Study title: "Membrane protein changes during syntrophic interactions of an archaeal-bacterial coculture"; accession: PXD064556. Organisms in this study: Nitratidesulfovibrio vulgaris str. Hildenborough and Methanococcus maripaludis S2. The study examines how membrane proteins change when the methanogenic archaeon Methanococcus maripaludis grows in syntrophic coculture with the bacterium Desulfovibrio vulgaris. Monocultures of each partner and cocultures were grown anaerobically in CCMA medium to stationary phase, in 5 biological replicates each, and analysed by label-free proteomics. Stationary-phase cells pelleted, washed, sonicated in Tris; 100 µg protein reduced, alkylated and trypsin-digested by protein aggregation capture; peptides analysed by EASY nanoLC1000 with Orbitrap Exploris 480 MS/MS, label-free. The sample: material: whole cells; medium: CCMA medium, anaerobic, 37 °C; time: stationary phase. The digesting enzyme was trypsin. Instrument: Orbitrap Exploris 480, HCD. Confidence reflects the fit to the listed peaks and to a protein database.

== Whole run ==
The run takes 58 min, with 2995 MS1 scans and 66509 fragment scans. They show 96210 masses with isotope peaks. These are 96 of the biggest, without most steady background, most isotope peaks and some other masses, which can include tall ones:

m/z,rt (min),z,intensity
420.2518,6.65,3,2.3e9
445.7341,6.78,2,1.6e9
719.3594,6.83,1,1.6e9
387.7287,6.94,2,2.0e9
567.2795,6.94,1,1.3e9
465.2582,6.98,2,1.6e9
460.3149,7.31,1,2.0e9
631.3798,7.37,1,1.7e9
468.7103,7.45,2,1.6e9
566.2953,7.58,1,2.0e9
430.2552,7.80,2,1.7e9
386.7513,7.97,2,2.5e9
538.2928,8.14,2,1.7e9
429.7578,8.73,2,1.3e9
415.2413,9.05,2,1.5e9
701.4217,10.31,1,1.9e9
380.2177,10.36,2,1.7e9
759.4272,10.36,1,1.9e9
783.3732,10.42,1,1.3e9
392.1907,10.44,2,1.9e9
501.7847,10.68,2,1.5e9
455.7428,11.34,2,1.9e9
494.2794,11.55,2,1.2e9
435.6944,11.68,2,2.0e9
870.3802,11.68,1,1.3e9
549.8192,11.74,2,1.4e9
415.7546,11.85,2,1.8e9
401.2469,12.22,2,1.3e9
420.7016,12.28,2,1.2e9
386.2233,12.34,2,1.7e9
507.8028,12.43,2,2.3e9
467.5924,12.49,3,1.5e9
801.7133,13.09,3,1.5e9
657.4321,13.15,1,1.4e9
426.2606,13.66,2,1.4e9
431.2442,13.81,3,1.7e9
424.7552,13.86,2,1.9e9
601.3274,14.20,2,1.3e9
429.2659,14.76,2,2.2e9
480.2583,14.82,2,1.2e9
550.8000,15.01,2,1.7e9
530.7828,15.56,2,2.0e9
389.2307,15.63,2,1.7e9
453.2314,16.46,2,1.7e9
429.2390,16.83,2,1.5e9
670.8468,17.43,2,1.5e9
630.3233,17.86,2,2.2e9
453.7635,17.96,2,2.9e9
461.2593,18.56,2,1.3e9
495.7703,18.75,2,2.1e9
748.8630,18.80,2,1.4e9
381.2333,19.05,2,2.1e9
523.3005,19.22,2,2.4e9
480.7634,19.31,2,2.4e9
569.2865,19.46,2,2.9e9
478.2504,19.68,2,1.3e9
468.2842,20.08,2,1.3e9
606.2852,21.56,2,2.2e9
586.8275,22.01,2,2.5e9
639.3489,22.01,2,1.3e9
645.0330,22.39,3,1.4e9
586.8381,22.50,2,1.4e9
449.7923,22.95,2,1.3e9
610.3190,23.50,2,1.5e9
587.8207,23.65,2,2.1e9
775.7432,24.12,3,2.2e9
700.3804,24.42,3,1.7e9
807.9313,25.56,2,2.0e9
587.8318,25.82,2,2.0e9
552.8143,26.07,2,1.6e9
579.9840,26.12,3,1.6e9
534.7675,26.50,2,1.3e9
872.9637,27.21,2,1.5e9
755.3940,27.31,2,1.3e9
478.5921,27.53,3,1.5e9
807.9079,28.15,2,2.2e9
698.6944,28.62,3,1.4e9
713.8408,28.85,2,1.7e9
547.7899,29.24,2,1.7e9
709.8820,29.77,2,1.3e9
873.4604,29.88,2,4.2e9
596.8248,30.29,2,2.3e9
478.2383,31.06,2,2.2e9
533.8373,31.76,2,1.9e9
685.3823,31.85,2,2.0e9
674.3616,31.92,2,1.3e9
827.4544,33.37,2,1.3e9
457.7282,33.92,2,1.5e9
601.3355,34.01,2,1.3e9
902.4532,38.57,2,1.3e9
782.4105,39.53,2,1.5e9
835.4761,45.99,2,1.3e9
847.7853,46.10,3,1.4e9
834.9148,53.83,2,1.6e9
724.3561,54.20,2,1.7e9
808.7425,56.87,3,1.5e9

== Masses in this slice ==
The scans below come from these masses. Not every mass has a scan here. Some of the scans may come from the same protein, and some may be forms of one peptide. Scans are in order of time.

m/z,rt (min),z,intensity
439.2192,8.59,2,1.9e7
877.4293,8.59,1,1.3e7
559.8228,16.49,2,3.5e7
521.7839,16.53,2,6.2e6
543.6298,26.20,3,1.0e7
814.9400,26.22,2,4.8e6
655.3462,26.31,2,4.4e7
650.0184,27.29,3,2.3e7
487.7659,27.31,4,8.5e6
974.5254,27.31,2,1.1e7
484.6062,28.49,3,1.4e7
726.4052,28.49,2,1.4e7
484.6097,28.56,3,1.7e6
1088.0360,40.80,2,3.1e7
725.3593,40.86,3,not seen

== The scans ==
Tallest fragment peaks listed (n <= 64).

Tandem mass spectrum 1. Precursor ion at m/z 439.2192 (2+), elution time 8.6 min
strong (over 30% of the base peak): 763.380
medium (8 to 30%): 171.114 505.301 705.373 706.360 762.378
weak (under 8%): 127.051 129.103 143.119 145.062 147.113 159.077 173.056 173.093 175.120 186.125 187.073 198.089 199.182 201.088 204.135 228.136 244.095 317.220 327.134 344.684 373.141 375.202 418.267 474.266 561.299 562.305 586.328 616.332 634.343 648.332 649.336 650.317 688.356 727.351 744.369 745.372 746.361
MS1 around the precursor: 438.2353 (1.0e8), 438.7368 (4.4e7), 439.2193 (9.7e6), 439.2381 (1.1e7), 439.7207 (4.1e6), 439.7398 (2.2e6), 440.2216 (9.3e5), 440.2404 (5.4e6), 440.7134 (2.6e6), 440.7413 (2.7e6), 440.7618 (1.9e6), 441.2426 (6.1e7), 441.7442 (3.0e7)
Peptide call: GDAESTIGK
Confidence: high
What each peak is: y(7) = 705.373; y(5) = 505.301; y(2) = 204.135; y(6) = 634.343; b(2) = 173.056; a(2) = 145.062; y(6)-H2O = 616.332; b(3) = 244.095; y(1)-H2O = 129.103; y(3) = 317.220; y(7)-NH3 = 688.356; y(4) = 418.267; y(1) = 147.113; y(7)-NH3++ = 344.684; y(2)-H2O = 186.125; b(4) = 373.141
Apparently also in the isolation window: IGGSSVAER (2+, m/z 438.24): b(2) = 171.114; y(1) = 175.120; b(3) = 228.136; y(3) = 375.202; y(4) = 474.266; y(5) = 561.299; y(6) = 648.332; y(8) = 762.378

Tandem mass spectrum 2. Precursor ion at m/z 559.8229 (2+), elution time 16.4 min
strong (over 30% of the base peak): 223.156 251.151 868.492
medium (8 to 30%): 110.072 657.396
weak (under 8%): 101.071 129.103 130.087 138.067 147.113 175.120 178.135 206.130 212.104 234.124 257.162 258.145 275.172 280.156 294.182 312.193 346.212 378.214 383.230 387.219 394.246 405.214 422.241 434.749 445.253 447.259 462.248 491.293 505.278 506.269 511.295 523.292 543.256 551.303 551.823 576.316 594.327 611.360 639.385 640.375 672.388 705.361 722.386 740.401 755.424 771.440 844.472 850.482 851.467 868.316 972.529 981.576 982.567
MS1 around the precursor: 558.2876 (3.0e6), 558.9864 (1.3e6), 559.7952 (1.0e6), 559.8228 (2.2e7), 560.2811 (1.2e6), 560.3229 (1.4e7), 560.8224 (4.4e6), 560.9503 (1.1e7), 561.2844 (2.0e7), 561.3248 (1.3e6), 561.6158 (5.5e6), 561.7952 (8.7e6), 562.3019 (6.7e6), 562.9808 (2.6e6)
Peptide call: HLPNPLTAQK
Confidence: high
What each peak is: y(8) = 868.492; b(2) = 251.151; a(2) = 223.156; y(6) = 657.396; Imm-H = 110.072; y(4) = 447.259; y(9) = 981.576; y(1)-H2O = 129.103; internal-PN = 212.104; y(1) = 147.113; y(8)-NH3 = 851.467; y(3) = 346.212; b(4) = 462.248; internal-LPNP = 422.241; internal-PNPLTA = 594.327; y(8)-H2O = 850.482; y(8)++ = 434.749; y(7) = 771.440; internal-PNPLT = 523.292; y(2)-NH3 = 258.145; b(8) = 844.472; y(2) = 275.172; b(7)-H2O++ = 378.214; y(9)++ = 491.293; b(7)++ = 387.219; y(6)-NH3 = 640.375; y(1)-NH3 = 130.087; internal-PLT = 312.193; y(6)-H2O = 639.385; b(7)-H2O = 755.424; Imm-Q = 101.071; b(6) = 672.388; b(9) = 972.529; prec-NH3++ = 551.303; internal-PLTA = 383.230; y(2)-H2O = 257.162; internal-PLT-H2O = 294.182; b(5)++ = 280.156

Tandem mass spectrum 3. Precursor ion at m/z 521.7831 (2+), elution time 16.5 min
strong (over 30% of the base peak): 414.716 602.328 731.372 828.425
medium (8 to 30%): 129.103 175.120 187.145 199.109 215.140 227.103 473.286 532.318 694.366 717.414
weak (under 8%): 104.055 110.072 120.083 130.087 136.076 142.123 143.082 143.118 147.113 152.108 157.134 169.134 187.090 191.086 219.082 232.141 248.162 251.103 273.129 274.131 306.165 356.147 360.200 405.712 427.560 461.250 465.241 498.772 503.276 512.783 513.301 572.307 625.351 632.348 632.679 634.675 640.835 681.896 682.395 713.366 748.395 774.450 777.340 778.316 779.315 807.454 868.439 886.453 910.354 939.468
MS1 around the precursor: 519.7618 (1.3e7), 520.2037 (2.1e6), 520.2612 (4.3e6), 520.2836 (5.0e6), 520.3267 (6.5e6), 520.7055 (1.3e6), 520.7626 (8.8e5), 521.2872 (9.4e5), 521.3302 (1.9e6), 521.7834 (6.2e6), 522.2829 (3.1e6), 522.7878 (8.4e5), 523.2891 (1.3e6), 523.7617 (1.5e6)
Peptide call: LTPEELQGR
Confidence: high
What each peak is: y(7)++ = 414.716; y(7) = 828.425; y(5) = 602.328; y(6) = 731.372; a(2) = 187.145; y(1) = 175.120; internal-PE = 227.103; b(2) = 215.140; y(4) = 473.286; internal-TP = 199.109; internal-PEE = 356.147; y(3) = 360.200; y(7)-H2O++ = 405.712; b(8) = 868.439; y(8)++ = 465.241; y(2) = 232.141; y(6)-H2O = 713.366

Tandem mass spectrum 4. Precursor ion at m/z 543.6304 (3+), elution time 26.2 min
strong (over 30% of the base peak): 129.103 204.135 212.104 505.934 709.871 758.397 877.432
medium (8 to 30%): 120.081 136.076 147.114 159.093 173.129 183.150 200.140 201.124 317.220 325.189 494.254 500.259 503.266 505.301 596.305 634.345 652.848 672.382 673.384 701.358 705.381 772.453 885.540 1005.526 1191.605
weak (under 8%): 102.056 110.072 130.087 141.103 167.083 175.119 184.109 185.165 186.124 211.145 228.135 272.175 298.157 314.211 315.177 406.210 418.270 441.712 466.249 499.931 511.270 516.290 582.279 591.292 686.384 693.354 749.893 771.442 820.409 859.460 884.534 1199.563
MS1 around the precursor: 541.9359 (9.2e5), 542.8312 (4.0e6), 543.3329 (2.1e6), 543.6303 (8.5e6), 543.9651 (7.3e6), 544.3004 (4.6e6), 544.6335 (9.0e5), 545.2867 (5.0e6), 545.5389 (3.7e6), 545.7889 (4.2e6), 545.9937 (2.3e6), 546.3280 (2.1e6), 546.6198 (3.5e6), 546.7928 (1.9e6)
Compared with scan 1, this peptide measures about 751.45 Da heavier. Shared peaks include that scan's y(1), y(2), y(3), y(4), y(5), y(6) and y(7).
Peptide call: IPNIWKGDAESTIGK
Confidence: high
What each peak is: y(14)+++ = 505.934; y(14)++ = 758.397; y(13)++ = 709.871; y(9) = 877.432; internal-PN = 212.104; y(1)-H2O = 129.103; y(2) = 204.135; y(11)++ = 596.305; b(3) = 325.189; y(10) = 1005.526; y(12)++ = 652.848; y(11) = 1191.605; y(5) = 505.301; y(4)-NH3++ = 201.124; internal-NI-CO = 200.140; y(7) = 705.381; y(1) = 147.114; y(10)++ = 503.266; Imm-W = 159.093; y(13)-NH3++ = 701.358; y(3) = 317.220; y(6) = 634.345; a(2) = 183.150; internal-PNIW = 511.270; b(2) = 211.145; y(2)-H2O = 186.124; internal-NI = 228.135; y(8) = 820.409; y(1)-NH3 = 130.087; internal-PN-CO = 184.109; y(4) = 418.270; Imm-E = 102.056
Apparently also in the isolation window: TVLVGVGNLGR (2+, m/z 542.83): y(1) = 175.119; b(3) = 314.211; y(5) = 516.290; y(7) = 672.382; y(9) = 884.534

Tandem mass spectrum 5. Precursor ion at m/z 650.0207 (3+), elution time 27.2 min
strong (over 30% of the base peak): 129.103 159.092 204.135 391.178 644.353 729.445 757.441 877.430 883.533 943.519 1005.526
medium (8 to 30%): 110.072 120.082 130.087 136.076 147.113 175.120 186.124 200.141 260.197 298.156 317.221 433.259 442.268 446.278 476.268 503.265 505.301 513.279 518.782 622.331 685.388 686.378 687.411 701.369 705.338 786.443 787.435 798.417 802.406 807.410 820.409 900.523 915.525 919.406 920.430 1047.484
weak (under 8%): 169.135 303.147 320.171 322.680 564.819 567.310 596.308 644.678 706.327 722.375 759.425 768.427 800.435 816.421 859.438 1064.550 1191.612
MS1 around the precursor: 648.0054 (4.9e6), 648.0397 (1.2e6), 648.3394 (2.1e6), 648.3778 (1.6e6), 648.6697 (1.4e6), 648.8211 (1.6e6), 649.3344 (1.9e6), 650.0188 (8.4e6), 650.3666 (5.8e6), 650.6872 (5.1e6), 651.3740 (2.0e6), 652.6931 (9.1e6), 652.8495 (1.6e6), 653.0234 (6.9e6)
Against scan 4, the neutral mass is about 319.17 Da heavier. Shared peaks include scan 4's y(3), y(5), y(8), y(9), y(10), y(10)++, y(11) and y(11)++. Shifted by that mass: scan 4's b(3) to 644.353 (b(5) here).
Peptide call: YRIPNIWKGDAESTIGK
Confidence: high
What each peak is: y(1)-H2O = 129.103; y(9) = 877.430; b(6) = 757.441; Imm-W = 159.092; b(7) = 943.519; b(5) = 644.353; a(6) = 729.445; y(2) = 204.135; y(10) = 1005.526; y(1) = 147.113; y(10)++ = 503.265; a(7) = 915.525; Imm-Y = 136.076; b(14)-H2O++ = 807.410; b(3) = 433.259; y(3) = 317.221; y(1)-NH3 = 130.087; b(4)-NH3 = 513.279; y(8) = 820.409; y(5) = 505.301; b(10)++ = 622.331; y(2)-H2O = 186.124; y(8)-H2O = 802.406; y(11) = 1191.612; b(2) = 320.171; b(9)++ = 564.819; b(14)++ = 816.421; b(12)++ = 722.375; b(2)-NH3 = 303.147; b(5)++ = 322.680; y(11)++ = 596.308

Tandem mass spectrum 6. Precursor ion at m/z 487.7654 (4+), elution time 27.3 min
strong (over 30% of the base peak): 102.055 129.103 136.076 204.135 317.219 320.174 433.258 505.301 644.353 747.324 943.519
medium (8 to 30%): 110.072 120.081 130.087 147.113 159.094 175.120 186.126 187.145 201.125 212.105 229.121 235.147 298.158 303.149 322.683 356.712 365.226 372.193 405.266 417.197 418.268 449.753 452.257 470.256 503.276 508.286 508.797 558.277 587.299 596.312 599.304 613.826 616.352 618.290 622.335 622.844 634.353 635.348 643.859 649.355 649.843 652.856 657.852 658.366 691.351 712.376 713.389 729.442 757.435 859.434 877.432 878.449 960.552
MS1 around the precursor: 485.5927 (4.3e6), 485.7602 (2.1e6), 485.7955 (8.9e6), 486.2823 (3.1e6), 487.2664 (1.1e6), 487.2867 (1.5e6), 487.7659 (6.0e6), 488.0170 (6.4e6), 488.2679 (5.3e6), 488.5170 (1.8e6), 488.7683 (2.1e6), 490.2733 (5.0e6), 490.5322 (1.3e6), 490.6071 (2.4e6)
The same neutral mass as scan 5, in a different charge state and at about the same time. The peaks in common include that scan's b(7), b(10)++, y(1), y(2), y(3), y(5), y(9) and y(11)++.
Peptide call: YRIPNIWKGDAESTIGK
Confidence: high
What each peak is: y(2) = 204.135; b(5) = 644.353; y(1)-H2O = 129.103; b(3) = 433.258; y(5) = 505.301; Imm-E = 102.055; y(3) = 317.219; b(7) = 943.519; b(2) = 320.174; Imm-Y = 136.076; y(9) = 877.432; b(10)++ = 622.335; Imm-W = 159.094; y(1) = 147.113; b(6) = 757.435; y(4) = 418.268; b(11)++ = 657.852; a(6) = 729.442; b(2)-NH3 = 303.149; y(2)-H2O = 186.126; b(10)-NH3++ = 613.826; y(11)++ = 596.312; y(1)-NH3 = 130.087; a(3) = 405.266; y(4)-NH3++ = 201.125; y(11)-H2O++ = 587.299; y(12)++ = 652.856; b(5)++ = 322.683; internal-PN = 212.105

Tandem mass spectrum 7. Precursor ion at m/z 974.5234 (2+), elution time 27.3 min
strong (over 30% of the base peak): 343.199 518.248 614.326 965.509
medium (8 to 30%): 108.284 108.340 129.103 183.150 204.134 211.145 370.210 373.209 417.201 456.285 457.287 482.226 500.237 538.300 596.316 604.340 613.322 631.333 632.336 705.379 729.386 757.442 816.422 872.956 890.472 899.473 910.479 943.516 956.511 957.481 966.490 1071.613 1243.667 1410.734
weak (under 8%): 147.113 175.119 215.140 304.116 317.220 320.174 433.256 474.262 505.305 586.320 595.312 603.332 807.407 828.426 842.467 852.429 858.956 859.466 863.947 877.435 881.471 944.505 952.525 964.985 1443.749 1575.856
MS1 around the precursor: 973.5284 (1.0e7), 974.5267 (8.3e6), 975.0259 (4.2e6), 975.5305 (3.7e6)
Same neutral mass as scan 6, at another charge and at about the same time. Shared peaks include that scan's b(3), b(6), b(7), y(1), y(2), y(3), y(5) and y(9).
Peptide call: YRIPNIWKGDAESTIGK
Confidence: high
What each peak is: prec-H2O++ = 965.509; b(10)-H2O++ = 613.322; y(1)-H2O = 129.103; b(7) = 943.516; b(10) = 1243.667; y(7) = 705.379; b(8) = 1071.613; b(6) = 757.442; b(14)++ = 816.422; b(15)++ = 872.956; y(2) = 204.134; y(9) = 877.435; b(12) = 1443.749; b(3) = 433.256; y(3) = 317.220; y(5) = 505.305; b(14)-H2O++ = 807.407; y(1) = 147.113; b(15)-H2O++ = 863.947; b(2) = 320.174

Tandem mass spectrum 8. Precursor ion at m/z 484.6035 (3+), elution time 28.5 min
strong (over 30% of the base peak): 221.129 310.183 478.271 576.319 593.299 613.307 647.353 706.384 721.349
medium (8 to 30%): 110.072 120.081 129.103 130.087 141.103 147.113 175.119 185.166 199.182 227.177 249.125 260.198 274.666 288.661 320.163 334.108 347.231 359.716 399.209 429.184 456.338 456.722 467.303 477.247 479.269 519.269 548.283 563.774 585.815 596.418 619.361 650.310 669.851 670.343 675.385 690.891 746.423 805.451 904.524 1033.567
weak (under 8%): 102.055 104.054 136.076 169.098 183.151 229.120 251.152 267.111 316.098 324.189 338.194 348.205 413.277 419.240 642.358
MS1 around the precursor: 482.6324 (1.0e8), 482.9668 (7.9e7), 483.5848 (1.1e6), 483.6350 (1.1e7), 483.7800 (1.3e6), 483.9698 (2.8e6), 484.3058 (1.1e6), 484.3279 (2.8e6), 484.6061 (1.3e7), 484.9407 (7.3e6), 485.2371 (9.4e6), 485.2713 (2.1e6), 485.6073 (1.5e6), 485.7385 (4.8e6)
Peptide call: APLHEVVLDMSIK
Confidence: high
What each peak is: y(6) = 706.384; y(5) = 593.299; b(6) = 647.353; y(4) = 478.271; internal-PLHEV = 576.319; b(7) = 746.423; y(7) = 805.451; internal-PLHE = 477.247; b(5) = 548.283; y(10)++ = 585.815; y(1) = 147.113; y(3) = 347.231; y(9) = 1033.567; y(1)-H2O = 129.103; internal-PLHEVV = 675.385; Imm-H = 110.072; a(2) = 141.103; y(12)++ = 690.891; y(8) = 904.524; y(2) = 260.198; a(6) = 619.361; internal-DMS = 334.108; y(1)-NH3 = 130.087; y(11)++ = 642.358; internal-LH = 251.152; Imm-E = 102.055; internal-HE = 267.111; b(2) = 169.098; internal-DMS-H2O = 316.098; internal-EV = 229.120; Imm-M = 104.054; b(4) = 419.240; internal-PLH = 348.205
Apparently also in the isolation window: TFAMTGWR (2+, m/z 485.24): y(1) = 175.119; b(2) = 249.125; b(3) = 320.163; y(4) = 519.269; y(5) = 650.310; y(6) = 721.349

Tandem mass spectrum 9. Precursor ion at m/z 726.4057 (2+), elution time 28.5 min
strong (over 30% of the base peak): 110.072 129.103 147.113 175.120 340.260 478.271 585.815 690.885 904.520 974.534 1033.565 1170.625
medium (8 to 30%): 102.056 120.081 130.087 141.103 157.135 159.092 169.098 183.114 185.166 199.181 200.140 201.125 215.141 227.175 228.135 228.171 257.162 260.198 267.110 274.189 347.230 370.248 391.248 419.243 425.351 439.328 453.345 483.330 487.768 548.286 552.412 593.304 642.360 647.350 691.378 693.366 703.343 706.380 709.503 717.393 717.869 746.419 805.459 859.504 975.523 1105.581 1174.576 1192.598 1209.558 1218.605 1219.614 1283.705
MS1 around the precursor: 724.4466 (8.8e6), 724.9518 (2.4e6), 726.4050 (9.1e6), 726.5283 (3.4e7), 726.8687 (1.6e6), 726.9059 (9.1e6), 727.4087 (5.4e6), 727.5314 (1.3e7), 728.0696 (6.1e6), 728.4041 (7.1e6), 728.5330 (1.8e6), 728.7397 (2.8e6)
Same neutral mass as scan 8, in a different charge state and at about the same time. Shared peaks include scan 8's y(5), y(6), y(7), y(8), y(9), y(10)++, y(11)++ and y(12)++.
Peptide call: APLHEVVLDMSIK
Confidence: high
What each peak is: y(10)++ = 585.815; y(9) = 1033.565; y(8) = 904.520; y(12)++ = 690.885; y(1) = 147.113; y(1)-H2O = 129.103; y(10) = 1170.625; y(4) = 478.271; Imm-H = 110.072; b(9) = 974.534; b(5) = 548.286; b(2) = 169.098; b(7) = 746.419; y(7) = 805.459; b(6) = 647.350; b(4) = 419.243; y(11) = 1283.705; a(2) = 141.103; y(6) = 706.380; b(11) = 1192.598; y(11)++ = 642.360; prec-H2O++ = 717.393; y(1)-NH3 = 130.087; y(3) = 347.230; a(4) = 391.248; y(2) = 260.198; b(8) = 859.504; y(5) = 593.304; internal-SI = 201.125; internal-HE = 267.110; b(10) = 1105.581; Imm-E = 102.056; internal-SI-H2O = 183.114; b(9)++ = 487.768

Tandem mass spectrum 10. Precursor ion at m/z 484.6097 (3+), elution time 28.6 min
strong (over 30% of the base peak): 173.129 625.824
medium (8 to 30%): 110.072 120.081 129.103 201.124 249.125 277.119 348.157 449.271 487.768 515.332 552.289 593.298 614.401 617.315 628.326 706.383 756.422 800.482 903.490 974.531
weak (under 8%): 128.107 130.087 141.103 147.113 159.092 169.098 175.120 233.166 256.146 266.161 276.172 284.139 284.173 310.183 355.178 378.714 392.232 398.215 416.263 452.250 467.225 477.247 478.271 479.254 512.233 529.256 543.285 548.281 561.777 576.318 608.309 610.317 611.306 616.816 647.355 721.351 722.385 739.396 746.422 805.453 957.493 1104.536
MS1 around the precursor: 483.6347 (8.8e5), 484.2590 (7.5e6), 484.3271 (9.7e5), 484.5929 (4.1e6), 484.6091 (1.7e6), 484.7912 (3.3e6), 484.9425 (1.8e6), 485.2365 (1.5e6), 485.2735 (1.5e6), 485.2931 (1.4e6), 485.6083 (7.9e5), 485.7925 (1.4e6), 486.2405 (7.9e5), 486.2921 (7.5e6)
The same neutral mass as scan 9, in a different charge state and at about the same time. Recurring here: that scan's b(7), b(9), b(9)++, y(1), y(4), y(5), y(6) and y(7).
Peptide call: APLHEVVLDMSIK
Confidence: fairly high
What each peak is: y(1)-H2O = 129.103; b(9)++ = 487.768; b(9) = 974.531; Imm-H = 110.072; y(6) = 706.383; y(5) = 593.298; a(2) = 141.103; b(2) = 169.098; y(1) = 147.113; b(6) = 647.355; y(1)-NH3 = 130.087; y(4) = 478.271; y(7) = 805.453; b(7) = 746.422; b(5) = 548.281
Apparently also in the isolation window: SLFEAFKVMNHK (3+, m/z 484.26): b(2) = 201.124; y(2) = 284.173; y(3) = 398.215; y(4) = 529.256; y(5) = 628.326; y(6) = 756.422; y(7) = 903.490

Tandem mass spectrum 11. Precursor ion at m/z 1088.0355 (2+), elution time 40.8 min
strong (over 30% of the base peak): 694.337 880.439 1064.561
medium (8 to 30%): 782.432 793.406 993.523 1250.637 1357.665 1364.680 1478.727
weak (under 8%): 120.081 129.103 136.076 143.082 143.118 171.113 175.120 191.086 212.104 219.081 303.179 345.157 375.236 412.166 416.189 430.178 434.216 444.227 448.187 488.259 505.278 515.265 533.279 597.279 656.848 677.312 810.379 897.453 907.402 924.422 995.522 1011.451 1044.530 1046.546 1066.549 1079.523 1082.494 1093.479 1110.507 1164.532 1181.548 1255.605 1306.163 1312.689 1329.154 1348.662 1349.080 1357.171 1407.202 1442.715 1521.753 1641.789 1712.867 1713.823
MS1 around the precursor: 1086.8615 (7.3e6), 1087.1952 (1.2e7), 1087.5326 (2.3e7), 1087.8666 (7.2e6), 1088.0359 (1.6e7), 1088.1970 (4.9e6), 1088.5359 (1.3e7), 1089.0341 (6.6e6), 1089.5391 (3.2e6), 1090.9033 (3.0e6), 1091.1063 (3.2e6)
Peptide call: VAFGSAYNNWAISVPYMQR via the M+1 peak
Confidence: high
What each peak is: y(5) = 694.337; y(7) = 880.439; y(9) = 1064.561; y(8) = 993.523; y(10) = 1250.637; y(6) = 793.406; y(12) = 1478.727; y(11) = 1364.680; Imm-F = 120.081; y(1) = 175.120; y(13) = 1641.789; y(5)-NH3 = 677.312; y(3) = 434.216; y(4) = 597.279; b(10) = 1110.507; b(9) = 924.422; b(10)-NH3 = 1093.479; b(2) = 171.113; b(9)-NH3 = 907.402; y(2) = 303.179; b(6)-H2O = 515.265; b(6) = 533.279; y(9)-H2O = 1046.546; b(11) = 1181.548; a(2) = 143.118; Imm-Y = 136.076; b(8) = 810.379; a(6) = 505.278; b(5)-H2O = 444.227

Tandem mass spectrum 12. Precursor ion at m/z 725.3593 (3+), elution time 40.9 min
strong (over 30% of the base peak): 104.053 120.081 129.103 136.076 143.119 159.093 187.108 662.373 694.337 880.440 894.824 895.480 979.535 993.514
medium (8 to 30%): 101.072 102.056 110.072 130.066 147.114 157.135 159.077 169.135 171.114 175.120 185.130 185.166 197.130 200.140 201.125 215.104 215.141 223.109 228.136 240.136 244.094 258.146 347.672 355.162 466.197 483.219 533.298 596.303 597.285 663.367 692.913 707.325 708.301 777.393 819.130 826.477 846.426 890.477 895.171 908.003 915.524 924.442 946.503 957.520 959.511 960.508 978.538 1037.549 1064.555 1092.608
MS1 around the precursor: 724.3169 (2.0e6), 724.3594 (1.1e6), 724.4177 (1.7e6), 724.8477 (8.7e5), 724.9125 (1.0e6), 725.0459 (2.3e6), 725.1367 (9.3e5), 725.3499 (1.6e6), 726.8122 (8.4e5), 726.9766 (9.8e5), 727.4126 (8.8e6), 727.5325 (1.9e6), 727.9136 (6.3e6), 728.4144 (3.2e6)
Peptide call: VAFGSAYNNWAISVPYMQR
Confidence: fairly high
What each peak is: y(5) = 694.337; Imm-F = 120.081; Imm-Y = 136.076; Imm-W = 159.093; y(7) = 880.440; a(2) = 143.119; Imm-M = 104.053; y(1) = 175.120; b(2) = 171.114; y(9) = 1064.555; y(4) = 597.285; Imm-Q = 101.072; y(5)++ = 347.672

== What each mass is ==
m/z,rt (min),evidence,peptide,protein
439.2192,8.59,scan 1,GDAESTIGK,fusA
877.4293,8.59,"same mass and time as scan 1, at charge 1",GDAESTIGK,fusA
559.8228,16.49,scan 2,HLPNPLTAQK,fusA
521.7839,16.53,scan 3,LTPEELQGR,fusA
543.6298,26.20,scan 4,IPNIWKGDAESTIGK,fusA
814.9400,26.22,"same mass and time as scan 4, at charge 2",IPNIWKGDAESTIGK,fusA
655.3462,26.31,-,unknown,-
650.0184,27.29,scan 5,YRIPNIWKGDAESTIGK,fusA
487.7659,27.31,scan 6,YRIPNIWKGDAESTIGK,fusA
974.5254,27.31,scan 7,YRIPNIWKGDAESTIGK,fusA
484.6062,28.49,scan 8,APLHEVVLDMSIK,fusA
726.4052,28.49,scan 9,APLHEVVLDMSIK,fusA
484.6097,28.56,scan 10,APLHEVVLDMSIK,fusA
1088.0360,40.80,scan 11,VAFGSAYNNWAISVPYMQR via the M+1 peak,fusA
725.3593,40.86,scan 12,VAFGSAYNNWAISVPYMQR,fusA

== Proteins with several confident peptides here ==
- Scans 1, 2, 3, 4, 5, 6, 7, 8, 9, 10, 11 and 12: 7 peptides of Elongation factor 2 (fusA, Q6LXI2, Methanococcus maripaludis). These scans cover residues 159-167, 200-218 and 242-281 of its 727 residues.